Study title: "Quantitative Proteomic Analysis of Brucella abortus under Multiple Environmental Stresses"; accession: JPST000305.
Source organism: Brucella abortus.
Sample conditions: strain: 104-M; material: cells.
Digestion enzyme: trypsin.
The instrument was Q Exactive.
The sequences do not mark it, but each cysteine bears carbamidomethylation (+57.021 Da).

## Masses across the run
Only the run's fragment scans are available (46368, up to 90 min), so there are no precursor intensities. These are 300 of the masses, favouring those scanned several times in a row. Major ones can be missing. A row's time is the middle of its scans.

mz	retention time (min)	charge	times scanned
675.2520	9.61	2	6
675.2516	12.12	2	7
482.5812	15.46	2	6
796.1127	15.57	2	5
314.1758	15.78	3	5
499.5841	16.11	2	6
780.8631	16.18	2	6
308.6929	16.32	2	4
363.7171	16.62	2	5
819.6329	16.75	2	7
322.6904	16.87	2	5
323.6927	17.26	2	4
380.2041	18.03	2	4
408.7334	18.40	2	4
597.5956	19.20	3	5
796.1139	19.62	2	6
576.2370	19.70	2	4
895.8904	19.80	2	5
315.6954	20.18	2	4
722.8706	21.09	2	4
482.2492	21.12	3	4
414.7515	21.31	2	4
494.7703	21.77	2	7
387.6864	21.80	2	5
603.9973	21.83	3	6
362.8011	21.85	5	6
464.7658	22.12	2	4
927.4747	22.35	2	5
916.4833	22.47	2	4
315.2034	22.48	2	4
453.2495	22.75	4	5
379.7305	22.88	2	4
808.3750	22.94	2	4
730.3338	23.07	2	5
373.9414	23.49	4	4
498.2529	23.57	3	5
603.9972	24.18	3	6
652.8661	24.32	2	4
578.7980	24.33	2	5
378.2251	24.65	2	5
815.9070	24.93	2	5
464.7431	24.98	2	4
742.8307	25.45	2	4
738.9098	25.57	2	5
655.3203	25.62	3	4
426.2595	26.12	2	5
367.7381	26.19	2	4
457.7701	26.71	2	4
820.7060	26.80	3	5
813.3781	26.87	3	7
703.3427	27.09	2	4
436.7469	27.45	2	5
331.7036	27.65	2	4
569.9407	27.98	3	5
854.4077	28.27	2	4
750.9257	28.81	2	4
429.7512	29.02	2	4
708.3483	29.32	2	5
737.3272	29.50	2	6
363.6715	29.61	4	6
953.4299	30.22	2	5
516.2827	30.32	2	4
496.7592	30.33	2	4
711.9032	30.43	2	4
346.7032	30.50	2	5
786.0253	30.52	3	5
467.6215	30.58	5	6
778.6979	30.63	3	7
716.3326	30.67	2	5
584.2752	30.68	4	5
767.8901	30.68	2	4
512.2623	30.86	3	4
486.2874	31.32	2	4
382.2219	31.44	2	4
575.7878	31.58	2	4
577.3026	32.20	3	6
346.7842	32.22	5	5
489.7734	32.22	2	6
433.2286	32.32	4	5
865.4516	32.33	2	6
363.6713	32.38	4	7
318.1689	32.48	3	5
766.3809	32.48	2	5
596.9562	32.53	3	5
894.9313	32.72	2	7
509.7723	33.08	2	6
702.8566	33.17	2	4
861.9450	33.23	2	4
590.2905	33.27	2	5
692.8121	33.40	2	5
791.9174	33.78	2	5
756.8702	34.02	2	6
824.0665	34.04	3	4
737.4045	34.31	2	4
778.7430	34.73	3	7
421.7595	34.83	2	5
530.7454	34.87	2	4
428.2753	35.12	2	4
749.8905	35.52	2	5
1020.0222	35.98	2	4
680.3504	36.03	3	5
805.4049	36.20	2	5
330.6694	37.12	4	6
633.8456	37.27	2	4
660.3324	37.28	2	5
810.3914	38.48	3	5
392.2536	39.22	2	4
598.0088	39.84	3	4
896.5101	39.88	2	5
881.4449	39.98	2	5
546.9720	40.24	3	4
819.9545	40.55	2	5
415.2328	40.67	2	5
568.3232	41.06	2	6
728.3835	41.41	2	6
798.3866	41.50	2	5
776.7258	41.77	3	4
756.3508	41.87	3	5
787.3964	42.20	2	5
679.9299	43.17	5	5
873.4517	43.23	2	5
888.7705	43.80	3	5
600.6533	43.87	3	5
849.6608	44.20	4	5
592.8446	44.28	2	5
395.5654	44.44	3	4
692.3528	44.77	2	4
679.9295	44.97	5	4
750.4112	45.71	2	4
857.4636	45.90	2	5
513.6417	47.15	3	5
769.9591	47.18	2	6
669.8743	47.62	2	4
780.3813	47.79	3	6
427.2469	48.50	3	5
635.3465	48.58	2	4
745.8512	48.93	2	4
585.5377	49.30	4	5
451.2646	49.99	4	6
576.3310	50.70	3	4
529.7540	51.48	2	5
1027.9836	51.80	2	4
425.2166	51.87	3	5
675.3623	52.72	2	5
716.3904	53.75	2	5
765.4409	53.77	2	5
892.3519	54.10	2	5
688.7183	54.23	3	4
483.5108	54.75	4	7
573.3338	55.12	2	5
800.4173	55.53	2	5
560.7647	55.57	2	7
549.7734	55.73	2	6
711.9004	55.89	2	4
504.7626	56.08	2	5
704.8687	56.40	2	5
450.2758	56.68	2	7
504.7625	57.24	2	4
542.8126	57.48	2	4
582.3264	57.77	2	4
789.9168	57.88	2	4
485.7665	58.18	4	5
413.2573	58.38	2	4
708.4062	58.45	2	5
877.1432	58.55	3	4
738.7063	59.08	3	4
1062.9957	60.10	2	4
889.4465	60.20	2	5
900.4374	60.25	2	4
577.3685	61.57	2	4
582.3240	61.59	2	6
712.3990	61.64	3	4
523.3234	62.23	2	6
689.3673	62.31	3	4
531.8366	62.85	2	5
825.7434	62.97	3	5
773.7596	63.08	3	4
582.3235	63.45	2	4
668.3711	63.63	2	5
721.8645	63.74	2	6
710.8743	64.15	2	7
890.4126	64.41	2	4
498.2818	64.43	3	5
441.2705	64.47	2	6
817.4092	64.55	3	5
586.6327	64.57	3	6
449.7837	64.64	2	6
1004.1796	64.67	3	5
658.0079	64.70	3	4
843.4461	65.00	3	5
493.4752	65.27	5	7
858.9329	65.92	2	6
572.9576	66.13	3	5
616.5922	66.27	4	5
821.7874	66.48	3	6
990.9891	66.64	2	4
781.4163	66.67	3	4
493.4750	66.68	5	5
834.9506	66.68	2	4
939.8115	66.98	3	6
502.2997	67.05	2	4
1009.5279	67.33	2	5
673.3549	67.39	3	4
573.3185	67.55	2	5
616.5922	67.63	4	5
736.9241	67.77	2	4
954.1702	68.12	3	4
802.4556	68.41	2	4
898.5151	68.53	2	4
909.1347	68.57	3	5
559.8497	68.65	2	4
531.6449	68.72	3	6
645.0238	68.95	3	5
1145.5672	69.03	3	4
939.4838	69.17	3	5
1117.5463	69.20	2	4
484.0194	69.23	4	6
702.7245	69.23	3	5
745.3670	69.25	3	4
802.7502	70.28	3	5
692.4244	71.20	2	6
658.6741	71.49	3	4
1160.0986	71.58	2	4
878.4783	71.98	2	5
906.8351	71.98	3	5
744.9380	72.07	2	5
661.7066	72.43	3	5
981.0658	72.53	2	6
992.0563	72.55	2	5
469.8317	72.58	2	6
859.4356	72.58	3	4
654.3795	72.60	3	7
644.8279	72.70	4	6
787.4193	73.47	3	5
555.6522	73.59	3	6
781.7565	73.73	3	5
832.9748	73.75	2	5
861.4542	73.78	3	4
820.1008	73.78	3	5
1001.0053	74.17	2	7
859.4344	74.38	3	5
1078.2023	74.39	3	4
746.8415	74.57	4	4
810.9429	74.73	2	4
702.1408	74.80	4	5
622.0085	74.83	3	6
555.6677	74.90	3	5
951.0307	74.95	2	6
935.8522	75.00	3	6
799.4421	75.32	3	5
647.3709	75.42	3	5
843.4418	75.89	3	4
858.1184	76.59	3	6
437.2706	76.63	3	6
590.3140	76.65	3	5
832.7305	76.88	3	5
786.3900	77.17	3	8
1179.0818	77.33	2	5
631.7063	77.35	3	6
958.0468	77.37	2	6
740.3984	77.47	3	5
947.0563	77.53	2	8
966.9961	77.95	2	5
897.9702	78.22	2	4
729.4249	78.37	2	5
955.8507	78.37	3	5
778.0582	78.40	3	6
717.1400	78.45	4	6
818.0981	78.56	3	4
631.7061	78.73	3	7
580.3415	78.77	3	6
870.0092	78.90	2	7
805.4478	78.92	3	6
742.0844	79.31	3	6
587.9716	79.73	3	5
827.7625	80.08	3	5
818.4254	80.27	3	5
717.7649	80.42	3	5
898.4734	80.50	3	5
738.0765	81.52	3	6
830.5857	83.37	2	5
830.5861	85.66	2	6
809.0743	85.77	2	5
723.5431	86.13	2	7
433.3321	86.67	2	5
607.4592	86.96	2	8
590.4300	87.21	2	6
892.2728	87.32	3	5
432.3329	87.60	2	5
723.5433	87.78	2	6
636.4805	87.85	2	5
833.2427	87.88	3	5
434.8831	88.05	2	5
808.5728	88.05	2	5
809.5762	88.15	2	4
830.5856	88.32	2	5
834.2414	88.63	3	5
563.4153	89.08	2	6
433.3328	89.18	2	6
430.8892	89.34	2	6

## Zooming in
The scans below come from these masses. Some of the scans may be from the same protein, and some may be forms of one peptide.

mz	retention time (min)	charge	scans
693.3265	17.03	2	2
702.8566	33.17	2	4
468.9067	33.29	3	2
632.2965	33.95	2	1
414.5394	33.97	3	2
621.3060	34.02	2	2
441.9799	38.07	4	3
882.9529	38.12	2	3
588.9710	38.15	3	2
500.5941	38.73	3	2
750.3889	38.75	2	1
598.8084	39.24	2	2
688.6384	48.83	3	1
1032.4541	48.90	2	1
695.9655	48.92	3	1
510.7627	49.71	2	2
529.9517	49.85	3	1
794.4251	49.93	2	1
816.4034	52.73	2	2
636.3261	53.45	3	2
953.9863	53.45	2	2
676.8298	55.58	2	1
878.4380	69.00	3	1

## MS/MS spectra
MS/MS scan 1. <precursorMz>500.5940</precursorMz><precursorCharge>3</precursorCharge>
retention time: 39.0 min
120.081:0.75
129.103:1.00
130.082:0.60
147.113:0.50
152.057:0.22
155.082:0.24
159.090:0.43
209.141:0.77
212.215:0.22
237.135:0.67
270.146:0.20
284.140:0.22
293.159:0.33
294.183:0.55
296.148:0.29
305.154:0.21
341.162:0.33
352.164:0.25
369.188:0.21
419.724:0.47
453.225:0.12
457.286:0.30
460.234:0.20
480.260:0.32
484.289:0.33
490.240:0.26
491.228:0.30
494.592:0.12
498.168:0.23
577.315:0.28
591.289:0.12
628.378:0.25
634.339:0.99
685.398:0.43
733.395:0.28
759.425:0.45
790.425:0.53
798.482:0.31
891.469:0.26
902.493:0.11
Potential peptides:
#1 HVDKETGVGPWFK (0.99)
Labelled peaks: imm(F) 120.08 | y1-H2O 129.10 | y1 147.11 | int(GP) 155.08 | imm(W) 159.09 | a2 209.14 | b2 237.14 | int(PW) 284.14 | y2 294.18 | b5-H2O(2+) 296.15 | b5(2+) 305.15 | int(GPW) 341.16 | b3 352.16 | b9-H2O(2+) 453.23 | b4 480.26 | precursor-H2O(3+) 494.59 | y4 577.32 | b5-H2O 591.29 | y5 634.34 | y7 790.43 | y8 891.47

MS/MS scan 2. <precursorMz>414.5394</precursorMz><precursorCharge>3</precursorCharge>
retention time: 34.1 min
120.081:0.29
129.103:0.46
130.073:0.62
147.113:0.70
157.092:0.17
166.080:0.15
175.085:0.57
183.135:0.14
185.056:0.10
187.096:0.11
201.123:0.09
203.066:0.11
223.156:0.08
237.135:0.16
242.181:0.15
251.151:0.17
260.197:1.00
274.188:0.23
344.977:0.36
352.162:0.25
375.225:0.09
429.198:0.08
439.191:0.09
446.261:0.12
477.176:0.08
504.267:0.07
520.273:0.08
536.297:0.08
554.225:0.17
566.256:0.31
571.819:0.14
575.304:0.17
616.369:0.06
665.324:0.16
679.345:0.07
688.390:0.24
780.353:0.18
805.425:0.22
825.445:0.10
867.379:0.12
Potential peptides:
#1 DSDVHLEADIK (0.99)
Labelled peaks: y1-H2O 129.10 | y1 147.11 | b2-H2O 185.06 | b2 203.07 | y2 260.20 | int(DVH) 352.16 | y3 375.23 | int(LEAD) 429.20 | int(SDVH) 439.19 | y4 446.26 | y9(2+) 520.27 | b5 554.23 | y5 575.30 | y6 688.39 | y7 825.45 | b8 867.38

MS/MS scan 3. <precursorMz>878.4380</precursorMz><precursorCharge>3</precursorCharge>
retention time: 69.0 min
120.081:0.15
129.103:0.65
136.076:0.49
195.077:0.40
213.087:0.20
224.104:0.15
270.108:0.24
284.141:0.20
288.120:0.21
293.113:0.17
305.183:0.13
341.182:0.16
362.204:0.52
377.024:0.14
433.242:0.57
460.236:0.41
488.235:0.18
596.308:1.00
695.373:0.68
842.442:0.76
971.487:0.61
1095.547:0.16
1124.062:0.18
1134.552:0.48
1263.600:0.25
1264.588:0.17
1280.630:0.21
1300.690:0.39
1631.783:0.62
Potential peptides:
#1 ETGVGPWFKPVTAEYEFVYAGTGK (0.99)
Labelled peaks: imm(F) 120.08 | y1-H2O 129.10 | imm(Y) 136.08 | b2-H2O 213.09 | b3-H2O 270.11 | int(PW) 284.14 | b3 288.12 | int(EY) 293.11 | y3 305.18 | y4 362.20 | y5 433.24 | y6 596.31 | y7 695.37 | y8 842.44 | y9 971.49 | y19(2+) 1095.55 | y20(2+) 1124.06 | y10 1134.55 | y11 1263.60 | y15 1631.78

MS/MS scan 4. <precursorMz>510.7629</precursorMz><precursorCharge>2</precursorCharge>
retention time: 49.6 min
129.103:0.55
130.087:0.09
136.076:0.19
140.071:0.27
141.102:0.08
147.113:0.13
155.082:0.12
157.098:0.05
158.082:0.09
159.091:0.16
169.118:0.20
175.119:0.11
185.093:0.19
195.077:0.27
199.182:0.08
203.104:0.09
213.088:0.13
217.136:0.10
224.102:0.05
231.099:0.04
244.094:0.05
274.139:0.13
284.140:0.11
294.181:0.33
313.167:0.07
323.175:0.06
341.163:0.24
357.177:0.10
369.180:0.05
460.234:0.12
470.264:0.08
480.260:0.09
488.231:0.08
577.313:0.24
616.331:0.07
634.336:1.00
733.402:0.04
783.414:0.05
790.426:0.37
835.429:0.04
Relative to scan 1, the neutral mass is about 479.25 Da lighter. Recurring here: scan 1's y1, y2, y4, y5 and y7.
Potential peptides:
#1 ETGVGPWFK (0.99)
Labelled peaks: y1-H2O 129.10 | y1-NH3 130.09 | y1 147.11 | int(GP) 155.08 | int(GV) 157.10 | imm(W) 159.09 | a2 203.10 | b2-H2O 213.09 | b2 231.10 | int(PW) 284.14 | y2 294.18 | int(GPW) 341.16 | b4-H2O 369.18 | y3 480.26 | int(GPWF) 488.23 | y4 577.31 | y5 634.34 | y6 733.40 | y7 790.43

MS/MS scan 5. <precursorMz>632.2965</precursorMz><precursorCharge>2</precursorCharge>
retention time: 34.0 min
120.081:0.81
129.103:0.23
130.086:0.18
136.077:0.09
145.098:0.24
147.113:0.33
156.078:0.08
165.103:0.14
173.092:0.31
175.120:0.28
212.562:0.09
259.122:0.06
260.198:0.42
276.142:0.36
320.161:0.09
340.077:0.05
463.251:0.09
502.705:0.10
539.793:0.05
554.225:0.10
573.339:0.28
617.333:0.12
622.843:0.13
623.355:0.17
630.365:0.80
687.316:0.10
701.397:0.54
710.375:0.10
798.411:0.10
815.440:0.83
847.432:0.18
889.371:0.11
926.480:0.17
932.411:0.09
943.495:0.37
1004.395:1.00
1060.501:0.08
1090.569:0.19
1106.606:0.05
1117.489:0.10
Relative to scan 2, the neutral mass is about 21.98 Da heavier. Shared peaks include scan 2's b5, y1 and y2. Shifted by that mass: that scan's b8 to 889.37, y6 to 710.38, y7 to 847.43.
Potential peptides:
#1 DSDVHLEADIK + a sodium ion in place of a proton (+21.982 Da) (site open) (0.90)
Labelled peaks: y1-H2O 129.10 | y1-NH3 130.09 | y1 147.11 | y2 260.20 | b9(2+) 502.71 | b5 554.23 | y6 710.38 | y7 847.43 | b8 889.37 | b9 1004.40 | b10 1117.49

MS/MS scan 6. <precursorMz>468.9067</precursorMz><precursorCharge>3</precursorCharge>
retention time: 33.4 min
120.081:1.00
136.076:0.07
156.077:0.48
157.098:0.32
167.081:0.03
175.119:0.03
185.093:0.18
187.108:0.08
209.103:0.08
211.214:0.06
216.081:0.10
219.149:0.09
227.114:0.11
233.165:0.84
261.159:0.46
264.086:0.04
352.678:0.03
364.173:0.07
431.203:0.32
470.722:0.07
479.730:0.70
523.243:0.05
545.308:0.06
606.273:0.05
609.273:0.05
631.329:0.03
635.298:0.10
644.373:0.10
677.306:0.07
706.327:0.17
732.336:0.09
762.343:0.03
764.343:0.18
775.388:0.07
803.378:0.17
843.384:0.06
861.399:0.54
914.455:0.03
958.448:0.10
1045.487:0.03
Potential peptides:
#1 LFVSPPSANQHAH (0.99)
Labelled peaks: imm(F) 120.08 | y1 156.08 | int(SP-CO) 157.10 | int(SP-H2O) 167.08 | int(SP) 185.09 | int(VS) 187.11 | y2-H2O 209.10 | y2 227.11 | a2 233.17 | b2 261.16 | y3 364.17 | y8(2+) 431.20 | y9-H2O(2+) 470.72 | y9(2+) 479.73 | y10(2+) 523.24 | y5 606.27 | y6 677.31 | y7 764.34 | y8-H2O 843.38 | y8 861.40 | y9 958.45 | y10 1045.49

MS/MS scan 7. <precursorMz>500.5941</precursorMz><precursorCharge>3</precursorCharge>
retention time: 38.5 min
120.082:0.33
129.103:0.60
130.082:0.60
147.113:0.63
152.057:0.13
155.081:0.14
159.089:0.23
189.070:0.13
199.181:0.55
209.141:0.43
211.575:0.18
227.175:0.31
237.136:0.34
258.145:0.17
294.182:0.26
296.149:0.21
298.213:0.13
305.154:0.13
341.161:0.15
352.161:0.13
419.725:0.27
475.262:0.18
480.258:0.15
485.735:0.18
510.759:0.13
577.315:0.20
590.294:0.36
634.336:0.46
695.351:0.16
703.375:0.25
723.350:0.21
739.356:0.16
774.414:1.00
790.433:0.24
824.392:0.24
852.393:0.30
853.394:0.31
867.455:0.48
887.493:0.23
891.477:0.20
Same precursor as scan 1. The peaks in common include that scan's b4, b5(2+), y1, y2, y4, y5, y7 and y8.
Potential peptides:
#1 HVDKETGVGPWFK (0.99)
Labelled peaks: imm(F) 120.08 | y1-H2O 129.10 | y1 147.11 | a2 209.14 | b2 237.14 | int(TGV) 258.15 | y2 294.18 | b5-H2O(2+) 296.15 | b5(2+) 305.15 | int(GPW) 341.16 | b3 352.16 | b4 480.26 | b10(2+) 510.76 | y4 577.32 | y5 634.34 | y7 790.43 | y8 891.48

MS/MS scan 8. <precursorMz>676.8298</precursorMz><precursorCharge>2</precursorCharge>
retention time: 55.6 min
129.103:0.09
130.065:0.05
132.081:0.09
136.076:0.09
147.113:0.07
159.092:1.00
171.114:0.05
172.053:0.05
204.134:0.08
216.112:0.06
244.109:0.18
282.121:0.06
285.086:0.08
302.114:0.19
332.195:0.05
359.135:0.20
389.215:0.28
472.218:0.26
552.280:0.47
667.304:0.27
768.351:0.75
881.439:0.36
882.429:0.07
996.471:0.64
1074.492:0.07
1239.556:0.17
Potential peptides:
#1 LGWDITDYGQGK (0.99)
Labelled peaks: y1-H2O 129.10 | imm(Y) 136.08 | y1 147.11 | imm(W) 159.09 | b2 171.11 | y2 204.13 | int(GW-CO) 216.11 | int(GW) 244.11 | int(WD) 302.11 | y3 332.20 | int(GWD) 359.14 | y4 389.22 | b4 472.22 | y5 552.28 | y6 667.30 | y7 768.35 | y8 881.44 | y9 996.47 | y11 1239.56

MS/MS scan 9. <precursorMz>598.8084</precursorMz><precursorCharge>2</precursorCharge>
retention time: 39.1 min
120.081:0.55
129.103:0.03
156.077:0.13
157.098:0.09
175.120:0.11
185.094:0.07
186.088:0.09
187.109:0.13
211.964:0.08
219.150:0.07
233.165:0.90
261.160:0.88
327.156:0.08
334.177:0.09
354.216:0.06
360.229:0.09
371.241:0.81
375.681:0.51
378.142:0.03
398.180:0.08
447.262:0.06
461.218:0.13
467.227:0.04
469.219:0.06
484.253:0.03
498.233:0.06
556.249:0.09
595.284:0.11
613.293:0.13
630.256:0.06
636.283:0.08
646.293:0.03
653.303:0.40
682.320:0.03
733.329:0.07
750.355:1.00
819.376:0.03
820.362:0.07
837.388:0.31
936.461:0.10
Relative to scan 6, this peptide measures about 208.10 Da lighter. The peaks in common include that scan's b2 and y1. Moved by the same mass, divided by the ion's charge: that scan's y5 to 398.18 (y3 here), y6 to 469.22 (y4 here), y7 to 556.25 (y5 here), y8 to 653.30 (y6 here), y8(2+) to 327.16 (y6(2+) here).
Potential peptides:
#1 LFVSPPSANQH (0.99)
Labelled peaks: imm(F) 120.08 | y1 156.08 | int(SP-CO) 157.10 | int(SP) 185.09 | int(AN) 186.09 | int(VS) 187.11 | a2 233.17 | b2 261.16 | y6(2+) 327.16 | int(FVS) 334.18 | b3 360.23 | y7(2+) 375.68 | y3 398.18 | b4 447.26 | int(PPSAN) 467.23 | y4 469.22 | int(PSANQ) 498.23 | y5 556.25 | int(PPSANQ) 595.28 | y6 653.30 | y7-NH3 733.33 | y7 750.36 | y8-H2O 819.38 | y8-NH3 820.36 | y8 837.39 | y9 936.46

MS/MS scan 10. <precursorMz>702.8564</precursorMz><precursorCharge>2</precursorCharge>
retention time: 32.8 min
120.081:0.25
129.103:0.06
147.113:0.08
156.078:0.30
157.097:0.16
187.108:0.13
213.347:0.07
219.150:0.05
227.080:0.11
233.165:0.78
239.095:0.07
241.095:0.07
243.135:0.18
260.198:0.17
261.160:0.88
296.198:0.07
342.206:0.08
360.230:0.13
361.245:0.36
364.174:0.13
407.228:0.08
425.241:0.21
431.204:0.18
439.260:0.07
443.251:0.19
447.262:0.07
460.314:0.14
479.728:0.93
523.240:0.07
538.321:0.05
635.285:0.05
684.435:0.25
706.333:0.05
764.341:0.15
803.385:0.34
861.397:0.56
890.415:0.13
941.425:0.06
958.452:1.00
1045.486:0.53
The same neutral mass as scan 6, in a different charge state. The peaks in common include that scan's y3, y7, y8, y8(2+), y9, y9(2+), y10 and y10(2+).
Potential peptides:
#1 LFVSPPSANQHAH (0.99)
Labelled peaks: imm(F) 120.08 | y1 156.08 | int(VS) 187.11 | a2 233.17 | b2 261.16 | b3 360.23 | y3 364.17 | y8(2+) 431.20 | b4 447.26 | y9(2+) 479.73 | y10(2+) 523.24 | y7 764.34 | y8 861.40 | y9-NH3 941.43 | y9 958.45 | y10 1045.49

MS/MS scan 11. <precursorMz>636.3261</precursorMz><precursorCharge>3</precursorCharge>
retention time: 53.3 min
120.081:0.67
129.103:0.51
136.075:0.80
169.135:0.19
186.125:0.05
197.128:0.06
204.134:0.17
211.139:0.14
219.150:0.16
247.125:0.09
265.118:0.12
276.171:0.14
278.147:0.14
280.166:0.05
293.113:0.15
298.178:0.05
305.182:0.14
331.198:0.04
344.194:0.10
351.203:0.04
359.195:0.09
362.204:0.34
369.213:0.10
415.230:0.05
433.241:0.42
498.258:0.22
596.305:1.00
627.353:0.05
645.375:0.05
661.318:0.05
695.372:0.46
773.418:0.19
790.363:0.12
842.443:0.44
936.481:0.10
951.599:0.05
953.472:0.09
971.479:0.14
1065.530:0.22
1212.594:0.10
Against scan 3, the neutral mass is about 726.34 Da lighter. The peaks in common include that scan's y3, y4, y5, y6, y7, y8 and y9.
Potential peptides:
#1 FKPVTAEYEFVYAGTGK (0.99)
Labelled peaks: imm(F) 120.08 | y1-H2O 129.10 | imm(Y) 136.08 | int(PV-CO) 169.14 | y2-H2O 186.13 | int(PV) 197.13 | y2 204.13 | int(EY-CO) 265.12 | b2 276.17 | int(PVT-H2O) 280.17 | int(EY) 293.11 | int(PVT) 298.18 | y3 305.18 | y4-H2O 344.19 | y4 362.20 | int(PVTA) 369.21 | y5-H2O 415.23 | y5 433.24 | int(PVTAE) 498.26 | y6 596.31 | b6-NH3 627.35 | int(PVTAEY) 661.32 | y7 695.37 | b7 773.42 | y8 842.44 | b8 936.48 | y9-H2O 953.47 | y9 971.48 | b9 1065.53 | b10 1212.59

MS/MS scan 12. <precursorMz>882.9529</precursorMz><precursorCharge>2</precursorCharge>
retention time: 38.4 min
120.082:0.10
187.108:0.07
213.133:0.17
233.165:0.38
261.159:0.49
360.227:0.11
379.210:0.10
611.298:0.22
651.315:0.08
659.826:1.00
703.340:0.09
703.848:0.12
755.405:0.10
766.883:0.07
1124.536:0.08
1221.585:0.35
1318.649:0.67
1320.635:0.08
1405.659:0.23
Relative to scan 6, the neutral mass is about 360.19 Da heavier. The peaks in common include scan 6's b2. Moved by the same mass, divided by the ion's charge: that scan's y7 to 1124.54 (y10 here), y8 to 1221.59 (y11 here), y8(2+) to 611.30 (y11(2+) here), y9 to 1318.65 (y12 here), y9(2+) to 659.83 (y12(2+) here).
Potential peptides:
#1 LFVSPPSANQHAHFGR (0.90)
Labelled peaks: imm(F) 120.08 | int(VS) 187.11 | a2 233.17 | b2 261.16 | b3 360.23 | y3 379.21 | y11(2+) 611.30 | y12-NH3(2+) 651.32 | y12(2+) 659.83 | y13(2+) 703.34 | y10 1124.54 | y11 1221.59 | y12 1318.65 | y13 1405.66

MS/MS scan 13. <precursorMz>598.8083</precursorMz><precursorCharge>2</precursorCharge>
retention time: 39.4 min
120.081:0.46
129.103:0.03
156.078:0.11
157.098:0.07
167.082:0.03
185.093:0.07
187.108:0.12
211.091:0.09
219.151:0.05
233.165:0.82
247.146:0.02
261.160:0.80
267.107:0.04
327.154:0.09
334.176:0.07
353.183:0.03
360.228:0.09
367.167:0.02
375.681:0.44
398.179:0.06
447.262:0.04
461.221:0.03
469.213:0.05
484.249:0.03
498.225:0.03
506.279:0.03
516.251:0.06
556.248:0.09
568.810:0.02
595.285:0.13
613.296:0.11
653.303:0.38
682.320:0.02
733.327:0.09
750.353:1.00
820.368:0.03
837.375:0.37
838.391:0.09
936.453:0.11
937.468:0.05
The same precursor as scan 9 and at about the same time. Recurring here: that scan's y3, y4, y5, y6, y6(2+), y7, y7(2+) and y9.
Potential peptides:
#1 LFVSPPSANQH (0.99)
Labelled peaks: imm(F) 120.08 | y1 156.08 | int(SP-CO) 157.10 | int(SP-H2O) 167.08 | int(SP) 185.09 | int(VS) 187.11 | int(FV-CO) 219.15 | a2 233.17 | int(FV) 247.15 | b2 261.16 | y2-NH3 267.11 | y6(2+) 327.15 | int(FVS) 334.18 | int(PPSA) 353.18 | b3 360.23 | y7-NH3(2+) 367.17 | y7(2+) 375.68 | y3 398.18 | b4 447.26 | y4 469.21 | y5 556.25 | int(PPSANQ) 595.29 | y6 653.30 | y7-NH3 733.33 | y7 750.35 | y8-NH3 820.37 | y9 936.45

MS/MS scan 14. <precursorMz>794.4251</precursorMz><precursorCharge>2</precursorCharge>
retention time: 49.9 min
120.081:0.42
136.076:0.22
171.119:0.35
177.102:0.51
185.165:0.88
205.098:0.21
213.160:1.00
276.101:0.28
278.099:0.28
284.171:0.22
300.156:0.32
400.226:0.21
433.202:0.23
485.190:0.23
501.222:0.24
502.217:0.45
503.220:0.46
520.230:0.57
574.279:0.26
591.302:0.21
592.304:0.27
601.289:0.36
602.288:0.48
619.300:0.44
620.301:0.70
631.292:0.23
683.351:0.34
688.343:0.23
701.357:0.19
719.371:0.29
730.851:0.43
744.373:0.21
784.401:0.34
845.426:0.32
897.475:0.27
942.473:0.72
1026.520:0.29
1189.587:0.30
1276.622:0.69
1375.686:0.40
Potential peptides:
#1 LVVSYELTHLDNGK (0.99)
Labelled peaks: imm(Y) 136.08 | a2 185.17 | b2 213.16 | y4 433.20 | y6 683.35 | y12(2+) 688.34 | y7 784.40 | y8 897.48 | y9 1026.52 | y10 1189.59 | y11 1276.62 | y12 1375.69

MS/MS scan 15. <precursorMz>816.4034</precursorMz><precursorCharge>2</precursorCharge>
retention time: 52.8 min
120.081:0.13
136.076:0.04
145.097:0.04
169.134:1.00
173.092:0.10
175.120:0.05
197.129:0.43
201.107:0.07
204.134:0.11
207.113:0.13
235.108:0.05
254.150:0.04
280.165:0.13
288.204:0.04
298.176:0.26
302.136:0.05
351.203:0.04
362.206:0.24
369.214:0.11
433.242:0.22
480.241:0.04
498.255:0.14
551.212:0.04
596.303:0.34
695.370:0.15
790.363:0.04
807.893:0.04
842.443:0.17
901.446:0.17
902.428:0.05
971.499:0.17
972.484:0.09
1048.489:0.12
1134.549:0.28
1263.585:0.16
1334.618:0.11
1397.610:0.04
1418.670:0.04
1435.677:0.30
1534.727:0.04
Against scan 11, this peptide measures about 275.16 Da lighter. Recurring here: scan 11's y2, y4, y5, y6, y7 and y8. Moved by the same mass: that scan's b7 to 498.26 (b5 here), b9 to 790.36 (b7 here).
Potential peptides:
#1 PVTAEYEFVYAGTGK (0.99)
Labelled peaks: imm(F) 120.08 | imm(Y) 136.08 | int(TA-CO) 145.10 | a2 169.13 | int(TA) 173.09 | b2 197.13 | y2 204.13 | int(YA-CO) 207.11 | int(YA) 235.11 | b3-H2O 280.17 | b3 298.18 | int(TAE) 302.14 | b4-H2O 351.20 | y4 362.21 | b4 369.21 | y5 433.24 | b5-H2O 480.24 | b5 498.26 | y6 596.30 | y7 695.37 | b7 790.36 | precursor-NH3(2+) 807.89 | y8 842.44 | y10 1134.55 | y11 1263.59 | y12 1334.62 | y13 1435.68 | y14 1534.73

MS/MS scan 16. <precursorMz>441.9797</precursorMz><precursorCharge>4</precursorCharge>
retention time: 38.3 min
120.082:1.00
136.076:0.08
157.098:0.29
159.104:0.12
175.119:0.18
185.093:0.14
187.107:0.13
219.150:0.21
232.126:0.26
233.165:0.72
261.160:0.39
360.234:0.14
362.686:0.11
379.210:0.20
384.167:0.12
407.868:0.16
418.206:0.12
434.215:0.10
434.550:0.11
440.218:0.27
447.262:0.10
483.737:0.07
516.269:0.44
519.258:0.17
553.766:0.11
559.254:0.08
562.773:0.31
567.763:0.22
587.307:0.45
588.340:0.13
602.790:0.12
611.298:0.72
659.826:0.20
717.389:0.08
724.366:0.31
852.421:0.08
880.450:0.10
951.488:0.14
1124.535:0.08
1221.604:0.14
Same neutral mass as scan 12, in a different charge state and at about the same time. The peaks in common include scan 12's b2, y3, y10, y11(2+) and y12(2+).
Potential peptides:
#1 LFVSPPSANQHAHFGR (0.99)
Labelled peaks: imm(F) 120.08 | int(SP-CO) 157.10 | y1 175.12 | int(SP) 185.09 | int(VS) 187.11 | a2 233.17 | b2 261.16 | y6(2+) 362.69 | y3 379.21 | y11(3+) 407.87 | y7-NH3(2+) 418.21 | y12(3+) 440.22 | b4 447.26 | y8(2+) 483.74 | y4 516.27 | y9(2+) 519.26 | y10-H2O(2+) 553.77 | y10(2+) 562.77 | y5 587.31 | y11-NH3(2+) 602.79 | y11(2+) 611.30 | y12(2+) 659.83 | y6 724.37 | y7 852.42 | y10 1124.54

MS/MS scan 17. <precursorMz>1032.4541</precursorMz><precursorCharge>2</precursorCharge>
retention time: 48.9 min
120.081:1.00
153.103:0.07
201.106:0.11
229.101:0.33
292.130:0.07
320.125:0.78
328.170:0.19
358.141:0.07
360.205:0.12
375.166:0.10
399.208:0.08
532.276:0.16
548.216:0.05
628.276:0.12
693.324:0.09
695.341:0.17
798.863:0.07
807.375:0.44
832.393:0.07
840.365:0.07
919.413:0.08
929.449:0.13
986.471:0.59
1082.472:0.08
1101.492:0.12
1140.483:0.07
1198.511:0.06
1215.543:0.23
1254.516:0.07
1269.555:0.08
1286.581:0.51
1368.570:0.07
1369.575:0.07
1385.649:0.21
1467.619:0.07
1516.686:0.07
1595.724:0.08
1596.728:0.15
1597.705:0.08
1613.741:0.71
Potential peptides:
#1 GDFMPMVANDGPHYGDNVK (0.99)
Labelled peaks: imm(F) 120.08 | int(MP-CO) 201.11 | int(MP) 229.10 | a3 292.13 | b3 320.13 | int(PMV) 328.17 | int(PMVA) 399.21 | y5 532.28 | b5 548.22 | int(PMVAND) 628.28 | y13(2+) 693.32 | y6 695.34 | y15-NH3(2+) 798.86 | y15(2+) 807.38 | y7 832.39 | y8 929.45 | y9 986.47 | y10 1101.49 | y11-NH3 1198.51 | y11 1215.54 | y12-NH3 1269.56 | y12 1286.58 | b13 1369.58 | y13 1385.65 | y14 1516.69 | y15-H2O 1595.72 | y15-NH3 1596.73 | y15 1613.74

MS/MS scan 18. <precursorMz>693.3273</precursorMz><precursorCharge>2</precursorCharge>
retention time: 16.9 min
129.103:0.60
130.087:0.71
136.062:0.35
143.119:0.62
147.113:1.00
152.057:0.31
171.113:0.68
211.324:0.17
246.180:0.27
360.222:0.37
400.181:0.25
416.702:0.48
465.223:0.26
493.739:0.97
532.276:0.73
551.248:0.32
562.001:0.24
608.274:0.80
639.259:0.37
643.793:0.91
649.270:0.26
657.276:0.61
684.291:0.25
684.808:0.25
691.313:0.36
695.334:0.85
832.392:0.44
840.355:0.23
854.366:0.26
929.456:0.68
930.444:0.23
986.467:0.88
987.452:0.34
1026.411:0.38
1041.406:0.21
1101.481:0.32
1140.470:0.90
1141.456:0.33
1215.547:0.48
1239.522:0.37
Relative to scan 17, the neutral mass is about 678.25 Da lighter. Recurring here: scan 17's y5, y6, y7, y8, y9, y10 and y11. Moved by the same mass: scan 17's b13 to 691.31 (b7 here).
Potential peptides:
#1 VANDGPHYGDNVK (0.99)
Labelled peaks: y1-H2O 129.10 | y1-NH3 130.09 | a2 143.12 | y1 147.11 | b2 171.11 | y2 246.18 | y3 360.22 | b4 400.18 | y7(2+) 416.70 | y8(2+) 465.22 | y9(2+) 493.74 | y5 532.28 | y10(2+) 551.25 | y11(2+) 608.27 | y12(2+) 643.79 | precursor-NH3(2+) 684.81 | b7 691.31 | y6 695.33 | y7 832.39 | b8 854.37 | y8 929.46 | y9 986.47 | b10 1026.41 | y10 1101.48 | b11 1140.47 | y11 1215.55 | b12 1239.52

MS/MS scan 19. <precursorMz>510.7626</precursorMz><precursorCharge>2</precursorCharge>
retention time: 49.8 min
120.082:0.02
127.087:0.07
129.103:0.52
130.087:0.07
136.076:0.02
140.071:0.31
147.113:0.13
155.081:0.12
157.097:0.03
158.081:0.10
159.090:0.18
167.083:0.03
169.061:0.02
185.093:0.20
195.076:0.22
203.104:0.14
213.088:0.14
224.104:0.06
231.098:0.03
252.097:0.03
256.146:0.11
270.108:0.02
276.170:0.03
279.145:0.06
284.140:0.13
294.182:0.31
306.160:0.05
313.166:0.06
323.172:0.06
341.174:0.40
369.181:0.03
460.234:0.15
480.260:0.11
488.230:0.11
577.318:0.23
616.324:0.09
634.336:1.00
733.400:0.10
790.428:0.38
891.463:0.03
The same precursor as scan 4 and at about the same time. Shared peaks include that scan's b2, y1, y2, y3, y4, y5, y6 and y7.
Potential peptides:
#1 ETGVGPWFK (0.99)
Labelled peaks: imm(F) 120.08 | int(GP-CO) 127.09 | y1-H2O 129.10 | y1-NH3 130.09 | y1 147.11 | int(GP) 155.08 | int(GV) 157.10 | imm(W) 159.09 | a2 203.10 | b2-H2O 213.09 | b2 231.10 | int(PW-CO) 256.15 | b3-H2O 270.11 | y2-H2O 276.17 | int(PW) 284.14 | y2 294.18 | b4-H2O 369.18 | y3 480.26 | int(GPWF) 488.23 | y4 577.32 | y5 634.34 | y6 733.40 | y7 790.43 | y8 891.46

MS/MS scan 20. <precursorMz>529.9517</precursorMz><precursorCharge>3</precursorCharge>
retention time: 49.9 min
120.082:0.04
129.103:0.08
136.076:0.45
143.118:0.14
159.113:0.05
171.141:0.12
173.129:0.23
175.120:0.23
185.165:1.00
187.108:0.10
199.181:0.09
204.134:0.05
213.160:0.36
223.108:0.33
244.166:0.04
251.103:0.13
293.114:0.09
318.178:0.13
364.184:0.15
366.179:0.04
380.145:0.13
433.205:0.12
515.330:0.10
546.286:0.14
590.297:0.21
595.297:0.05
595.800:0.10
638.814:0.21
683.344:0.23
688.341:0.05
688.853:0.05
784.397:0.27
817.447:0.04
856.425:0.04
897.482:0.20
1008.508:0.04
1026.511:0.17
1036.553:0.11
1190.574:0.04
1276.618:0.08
Same neutral mass as scan 14, in a different charge state and at about the same time. Recurring here: scan 14's b2, y4, y6, y7, y8, y11 and y12(2+).
Potential peptides:
#1 LVVSYELTHLDNGK (0.99)
Labelled peaks: y1-H2O 129.10 | imm(Y) 136.08 | a2 185.17 | y2-NH3 187.11 | y2 204.13 | b2 213.16 | int(SY-CO) 223.11 | int(SY) 251.10 | int(YE) 293.11 | y3 318.18 | int(HLD) 366.18 | int(SYE) 380.15 | y4 433.21 | y5 546.29 | y10(2+) 595.30 | y11(2+) 638.81 | y6 683.34 | y12(2+) 688.34 | y7 784.40 | y8 897.48 | y9-H2O 1008.51 | y11 1276.62

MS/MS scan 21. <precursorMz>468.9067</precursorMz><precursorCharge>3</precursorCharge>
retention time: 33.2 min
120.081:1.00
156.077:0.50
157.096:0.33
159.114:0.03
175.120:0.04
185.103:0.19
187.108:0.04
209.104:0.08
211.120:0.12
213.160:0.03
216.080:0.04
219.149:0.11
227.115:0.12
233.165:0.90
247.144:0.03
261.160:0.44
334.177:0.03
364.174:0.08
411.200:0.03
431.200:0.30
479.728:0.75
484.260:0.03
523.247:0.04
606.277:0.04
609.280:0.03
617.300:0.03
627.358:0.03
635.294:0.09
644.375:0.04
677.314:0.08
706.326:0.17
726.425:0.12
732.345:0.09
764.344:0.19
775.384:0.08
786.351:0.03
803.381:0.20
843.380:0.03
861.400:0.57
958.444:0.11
Same precursor as scan 6 and at about the same time. Recurring here: that scan's y5, y6, y7, y8, y8(2+), y9, y9(2+) and y10(2+).
Potential peptides:
#1 LFVSPPSANQHAH (0.99)
Labelled peaks: imm(F) 120.08 | y1 156.08 | int(VS-CO) 159.11 | int(VS) 187.11 | y2-H2O 209.10 | int(FV-CO) 219.15 | y2 227.12 | a2 233.17 | int(FV) 247.14 | b2 261.16 | int(FVS) 334.18 | y3 364.17 | y8(2+) 431.20 | y9(2+) 479.73 | y10(2+) 523.25 | y5 606.28 | int(PSANQH) 635.29 | y6 677.31 | y7 764.34 | y8-H2O 843.38 | y8 861.40 | y9 958.44

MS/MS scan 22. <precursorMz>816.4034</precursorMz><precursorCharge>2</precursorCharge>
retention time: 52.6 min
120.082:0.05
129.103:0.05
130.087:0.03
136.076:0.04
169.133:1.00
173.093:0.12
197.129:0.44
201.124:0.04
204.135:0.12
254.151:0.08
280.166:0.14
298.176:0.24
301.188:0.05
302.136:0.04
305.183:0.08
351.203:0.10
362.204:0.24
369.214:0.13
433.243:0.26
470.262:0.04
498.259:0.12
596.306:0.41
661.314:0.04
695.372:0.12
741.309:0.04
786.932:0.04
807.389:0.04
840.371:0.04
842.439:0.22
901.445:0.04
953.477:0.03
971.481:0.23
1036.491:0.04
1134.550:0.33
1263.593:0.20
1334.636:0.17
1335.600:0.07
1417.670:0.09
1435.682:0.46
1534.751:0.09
Same precursor as scan 15 and at about the same time. The peaks in common include that scan's y6, y7, y8, y10, y11, y12, y13 and y14.
Potential peptides:
#1 PVTAEYEFVYAGTGK (0.99)
Labelled peaks: imm(F) 120.08 | y1-H2O 129.10 | y1-NH3 130.09 | imm(Y) 136.08 | a2 169.13 | int(TA) 173.09 | b2 197.13 | int(VT) 201.12 | y2 204.14 | b3-H2O 280.17 | b3 298.18 | int(TAE) 302.14 | y3 305.18 | b4-H2O 351.20 | y4 362.20 | b4 369.21 | y5 433.24 | a5 470.26 | b5 498.26 | y6 596.31 | b6 661.31 | y7 695.37 | precursor-H2O(2+) 807.39 | y8 842.44 | y9-H2O 953.48 | y9 971.48 | b9 1036.49 | y10 1134.55 | y11 1263.59 | y12 1334.64 | y13-H2O 1417.67 | y13 1435.68 | y14 1534.75

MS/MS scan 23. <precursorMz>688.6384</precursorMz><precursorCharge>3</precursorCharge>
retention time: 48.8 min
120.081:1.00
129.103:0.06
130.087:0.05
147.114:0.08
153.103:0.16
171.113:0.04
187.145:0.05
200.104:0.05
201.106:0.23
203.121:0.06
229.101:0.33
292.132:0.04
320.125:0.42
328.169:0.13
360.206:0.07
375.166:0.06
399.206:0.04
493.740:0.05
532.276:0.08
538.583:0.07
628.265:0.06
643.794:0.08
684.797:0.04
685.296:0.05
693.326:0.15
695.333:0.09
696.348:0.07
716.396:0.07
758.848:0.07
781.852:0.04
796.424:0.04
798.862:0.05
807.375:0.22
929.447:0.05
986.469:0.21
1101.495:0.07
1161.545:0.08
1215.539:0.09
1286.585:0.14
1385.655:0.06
Same neutral mass as scan 17, at another charge and at about the same time. Recurring here: scan 17's y8, y9, y10, y11, y12, y13, y13(2+) and y15(2+).
Potential peptides:
#1 GDFMPMVANDGPHYGDNVK (0.99)
Labelled peaks: imm(F) 120.08 | y1-H2O 129.10 | y1-NH3 130.09 | y1 147.11 | int(VA) 171.11 | int(MP-CO) 201.11 | int(MP) 229.10 | a3 292.13 | b3 320.13 | int(PMV) 328.17 | int(PMVA) 399.21 | y9(2+) 493.74 | y5 532.28 | y12(2+) 643.79 | b13(2+) 685.30 | y13(2+) 693.33 | y6 695.33 | y14(2+) 758.85 | y15-NH3(2+) 798.86 | y15(2+) 807.38 | y8 929.45 | y9 986.47 | y10 1101.50 | y11 1215.54 | y12 1286.59 | y13 1385.66

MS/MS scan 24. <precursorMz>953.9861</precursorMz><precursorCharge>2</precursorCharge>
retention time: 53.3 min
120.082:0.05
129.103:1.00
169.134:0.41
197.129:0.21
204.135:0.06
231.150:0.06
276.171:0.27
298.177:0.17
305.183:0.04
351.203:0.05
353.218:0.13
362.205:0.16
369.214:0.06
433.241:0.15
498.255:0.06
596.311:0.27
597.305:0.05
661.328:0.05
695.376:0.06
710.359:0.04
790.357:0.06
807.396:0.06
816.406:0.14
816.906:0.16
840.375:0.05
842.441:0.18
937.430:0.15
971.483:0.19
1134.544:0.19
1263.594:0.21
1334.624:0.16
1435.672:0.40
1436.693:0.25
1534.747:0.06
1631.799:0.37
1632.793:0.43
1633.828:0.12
Same neutral mass as scan 11, at another charge and at about the same time. The peaks in common include that scan's y2, y3, y4, y5, y6, y7, y8 and y9.
Potential peptides:
#1 FKPVTAEYEFVYAGTGK (0.99)
Labelled peaks: imm(F) 120.08 | y1-H2O 129.10 | int(PV-CO) 169.13 | int(PV) 197.13 | y2 204.14 | b2 276.17 | int(PVT) 298.18 | y3 305.18 | y4 362.21 | int(PVTA) 369.21 | y5 433.24 | int(PVTAE) 498.26 | y6 596.31 | y7 695.38 | y15-H2O(2+) 807.40 | y15(2+) 816.41 | y15(2+) M+1 816.91 | y8 842.44 | y9 971.48 | y10 1134.54 | y11 1263.59 | y12 1334.62 | y13 1435.67 | y14 1534.75 | y15 1631.80 | y15 M+1 1632.79

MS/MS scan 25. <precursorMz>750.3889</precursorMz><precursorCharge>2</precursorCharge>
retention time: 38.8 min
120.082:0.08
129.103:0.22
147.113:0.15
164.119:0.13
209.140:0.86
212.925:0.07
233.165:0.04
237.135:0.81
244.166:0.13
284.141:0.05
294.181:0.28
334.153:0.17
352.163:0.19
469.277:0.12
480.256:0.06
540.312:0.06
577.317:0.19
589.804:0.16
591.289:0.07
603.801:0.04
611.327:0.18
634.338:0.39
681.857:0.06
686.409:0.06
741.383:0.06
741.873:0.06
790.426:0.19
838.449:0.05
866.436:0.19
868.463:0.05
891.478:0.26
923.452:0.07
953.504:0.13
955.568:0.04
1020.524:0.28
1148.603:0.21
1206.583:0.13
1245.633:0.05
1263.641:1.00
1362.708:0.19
The same neutral mass as scan 7, at another charge and at about the same time. Shared peaks include that scan's b3, b4, y1, y2, y4, y5, y7 and y8.
Potential peptides:
#1 HVDKETGVGPWFK (0.99)
Labelled peaks: imm(F) 120.08 | y1-H2O 129.10 | y1 147.11 | a2 209.14 | b2 237.14 | int(PW) 284.14 | y2 294.18 | b3-H2O 334.15 | b3 352.16 | b4 480.26 | y4 577.32 | b5-H2O 591.29 | b11(2+) 603.80 | y5 634.34 | y12(2+) 681.86 | precursor-H2O(2+) 741.38 | precursor-NH3(2+) 741.87 | y7 790.43 | a8 838.45 | b8 866.44 | y8 891.48 | b9 923.45 | b10 1020.52 | y10 1148.60 | b11 1206.58 | y11-H2O 1245.63 | y11 1263.64 | y12 1362.71

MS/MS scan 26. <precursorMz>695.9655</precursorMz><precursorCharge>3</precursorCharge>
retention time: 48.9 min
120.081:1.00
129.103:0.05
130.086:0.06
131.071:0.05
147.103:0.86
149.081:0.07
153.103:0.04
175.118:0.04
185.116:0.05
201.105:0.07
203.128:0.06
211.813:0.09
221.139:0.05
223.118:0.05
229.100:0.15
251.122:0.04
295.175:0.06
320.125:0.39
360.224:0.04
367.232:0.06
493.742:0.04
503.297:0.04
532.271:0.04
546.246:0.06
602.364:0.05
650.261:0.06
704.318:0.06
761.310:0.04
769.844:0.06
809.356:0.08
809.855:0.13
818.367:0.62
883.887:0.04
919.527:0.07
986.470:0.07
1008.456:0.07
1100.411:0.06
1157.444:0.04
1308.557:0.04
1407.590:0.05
Against scan 17, the neutral mass is about 21.98 Da heavier. The peaks in common include scan 17's b3, y5 and y9. Shifted by that mass, divided by the ion's charge: scan 17's y12 to 1308.56, y13(2+) to 704.32, y15(2+) to 818.37.
Potential peptides:
#1 GDFMPMVANDGPHYGDNVK + a sodium ion in place of a proton (+21.982 Da) (site open) (0.90)
Labelled peaks: imm(F) 120.08 | y1-H2O 129.10 | y1-NH3 130.09 | int(MP-CO) 201.11 | int(MP) 229.10 | b3 320.13 | y3 360.22 | y9(2+) 493.74 | y5 532.27 | int(PMVAND[Cation:Na]) 650.26 | y13(2+) 704.32 | y14(2+) 769.84 | y15-H2O(2+) 809.36 | y15-NH3(2+) 809.86 | y15(2+) 818.37 | y16(2+) 883.89 | y9 986.47 | b10 1100.41 | b11 1157.44 | y12 1308.56

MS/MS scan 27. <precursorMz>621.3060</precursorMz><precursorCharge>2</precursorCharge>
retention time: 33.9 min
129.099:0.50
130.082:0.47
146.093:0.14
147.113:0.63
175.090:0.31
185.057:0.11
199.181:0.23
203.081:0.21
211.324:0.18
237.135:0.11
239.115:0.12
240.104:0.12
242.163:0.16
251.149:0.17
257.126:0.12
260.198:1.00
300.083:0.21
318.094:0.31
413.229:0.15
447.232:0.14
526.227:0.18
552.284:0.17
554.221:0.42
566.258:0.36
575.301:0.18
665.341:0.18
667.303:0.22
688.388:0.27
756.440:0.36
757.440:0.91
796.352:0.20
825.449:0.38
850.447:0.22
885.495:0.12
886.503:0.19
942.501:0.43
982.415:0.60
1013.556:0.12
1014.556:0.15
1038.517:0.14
Same neutral mass as scan 2, at another charge and at about the same time. The peaks in common include scan 2's b5, y1, y2, y5, y6 and y7.
Potential peptides:
#1 DSDVHLEADIK (0.99)
Labelled peaks: y1 147.11 | b2-H2O 185.06 | int(VH) 237.14 | int(HL) 251.15 | y2 260.20 | b3-H2O 300.08 | b3 318.09 | y7(2+) 413.23 | a5 526.23 | b5 554.22 | y5 575.30 | b6 667.30 | y6 688.39 | b7 796.35 | y7 825.45 | b9 982.42

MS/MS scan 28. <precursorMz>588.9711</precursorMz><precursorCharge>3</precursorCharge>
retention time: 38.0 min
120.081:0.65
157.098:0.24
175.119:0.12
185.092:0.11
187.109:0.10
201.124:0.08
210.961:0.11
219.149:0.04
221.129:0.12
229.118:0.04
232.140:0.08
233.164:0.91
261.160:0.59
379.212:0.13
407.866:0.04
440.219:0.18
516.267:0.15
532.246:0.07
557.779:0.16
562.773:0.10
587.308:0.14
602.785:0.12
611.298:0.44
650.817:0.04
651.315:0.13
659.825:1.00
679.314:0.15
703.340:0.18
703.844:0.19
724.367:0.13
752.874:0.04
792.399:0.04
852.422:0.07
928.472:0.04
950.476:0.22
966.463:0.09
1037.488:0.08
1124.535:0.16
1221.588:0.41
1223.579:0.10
Same neutral mass as scan 12, in a different charge state and at about the same time. Recurring here: that scan's b2, y3, y10, y11, y11(2+), y12(2+) and y13(2+).
Potential peptides:
#1 LFVSPPSANQHAHFGR (0.99)
Labelled peaks: imm(F) 120.08 | int(SP-CO) 157.10 | y1 175.12 | int(SP) 185.09 | int(VS) 187.11 | y2 232.14 | a2 233.16 | b2 261.16 | y3 379.21 | y4 516.27 | y10(2+) 562.77 | y5 587.31 | y11-NH3(2+) 602.79 | y11(2+) 611.30 | y12-H2O(2+) 650.82 | y12-NH3(2+) 651.32 | y12(2+) 659.83 | y13(2+) 703.34 | y13(2+) M+1 703.84 | y6 724.37 | y14(2+) 752.87 | y7 852.42 | y8 966.46 | y10 1124.54 | y11 1221.59

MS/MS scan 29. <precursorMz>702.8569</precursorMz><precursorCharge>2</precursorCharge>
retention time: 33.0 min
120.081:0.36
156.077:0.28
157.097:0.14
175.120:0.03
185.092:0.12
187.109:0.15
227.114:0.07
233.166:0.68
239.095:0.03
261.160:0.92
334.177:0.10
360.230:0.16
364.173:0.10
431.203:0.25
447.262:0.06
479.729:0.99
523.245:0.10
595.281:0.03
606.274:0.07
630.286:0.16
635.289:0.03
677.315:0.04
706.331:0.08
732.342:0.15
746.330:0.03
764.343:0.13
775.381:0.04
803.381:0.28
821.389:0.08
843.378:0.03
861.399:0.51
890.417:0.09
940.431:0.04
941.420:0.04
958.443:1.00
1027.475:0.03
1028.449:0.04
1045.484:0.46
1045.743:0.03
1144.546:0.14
Same neutral mass as scan 6, in a different charge state and at about the same time. Shared peaks include that scan's y6, y7, y8, y8(2+), y9, y9(2+), y10 and y10(2+).
Potential peptides:
#1 LFVSPPSANQHAH (0.99)
Labelled peaks: imm(F) 120.08 | y1 156.08 | int(SP-CO) 157.10 | int(SP) 185.09 | int(VS) 187.11 | y2 227.11 | a2 233.17 | b2 261.16 | int(FVS) 334.18 | b3 360.23 | y3 364.17 | y8(2+) 431.20 | b4 447.26 | y9(2+) 479.73 | y10(2+) 523.25 | int(PPSANQ) 595.28 | y5 606.27 | int(PSANQH) 635.29 | y6 677.32 | y7-H2O 746.33 | y7 764.34 | y8 861.40 | y9-NH3 941.42 | y9 958.44 | y10-H2O 1027.48 | y10-NH3 1028.45 | y10 1045.48 | y11 1144.55

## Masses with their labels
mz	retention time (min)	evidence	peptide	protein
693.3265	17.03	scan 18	VANDGPHYGDNVK	BruAb2_0820
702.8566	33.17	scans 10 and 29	LFVSPPSANQHAH	BruAb2_0820
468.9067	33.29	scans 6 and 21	LFVSPPSANQHAH	BruAb2_0820
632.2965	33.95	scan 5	DSDVHLEADIK, carrying a sodium ion in place of a proton (+21.982 Da) at an undetermined site	BruAb2_0820
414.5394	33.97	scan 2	DSDVHLEADIK	BruAb2_0820
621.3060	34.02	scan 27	DSDVHLEADIK	BruAb2_0820
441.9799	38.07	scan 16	LFVSPPSANQHAHFGR	BruAb2_0820
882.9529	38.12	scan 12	LFVSPPSANQHAHFGR	BruAb2_0820
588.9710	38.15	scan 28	LFVSPPSANQHAHFGR	BruAb2_0820
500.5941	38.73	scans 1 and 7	HVDKETGVGPWFK	BruAb2_0820
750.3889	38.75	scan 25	HVDKETGVGPWFK	BruAb2_0820
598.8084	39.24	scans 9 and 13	LFVSPPSANQH	BruAb2_0820
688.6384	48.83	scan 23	GDFMPMVANDGPHYGDNVK	BruAb2_0820
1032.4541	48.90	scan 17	GDFMPMVANDGPHYGDNVK	BruAb2_0820
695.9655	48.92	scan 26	GDFMPMVANDGPHYGDNVK and a sodium ion in place of a proton (+21.982 Da), position not fixed by the fragments	BruAb2_0820
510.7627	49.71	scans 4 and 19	ETGVGPWFK	BruAb2_0820
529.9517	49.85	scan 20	LVVSYELTHLDNGK	BruAb2_0820
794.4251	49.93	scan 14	LVVSYELTHLDNGK	BruAb2_0820
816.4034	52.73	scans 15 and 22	PVTAEYEFVYAGTGK	BruAb2_0820
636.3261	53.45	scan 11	FKPVTAEYEFVYAGTGK	BruAb2_0820
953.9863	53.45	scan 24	FKPVTAEYEFVYAGTGK	BruAb2_0820
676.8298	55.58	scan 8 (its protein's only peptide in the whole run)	LGWDITDYGQGK	D-lyxose ketol-isomerase (Q57C51) (rests on one peptide)
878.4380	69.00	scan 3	ETGVGPWFKPVTAEYEFVYAGTGK	BruAb2_0820

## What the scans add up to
- Scans 1, 2, 3, 4, 5, 6, 7, 9, 10, 11, 12, 13, 14, 15, 16, 17, 18, 19, 20, 21, 22, 23, 24, 25, 26, 27, 28 and 29: 12 peptides of UPF0423 protein BruAb2_0820 (BruAb2_0820, Q577H1). These scans cover residues 61-71, 89-102, 106-124 and 135-178 of its 182 residues.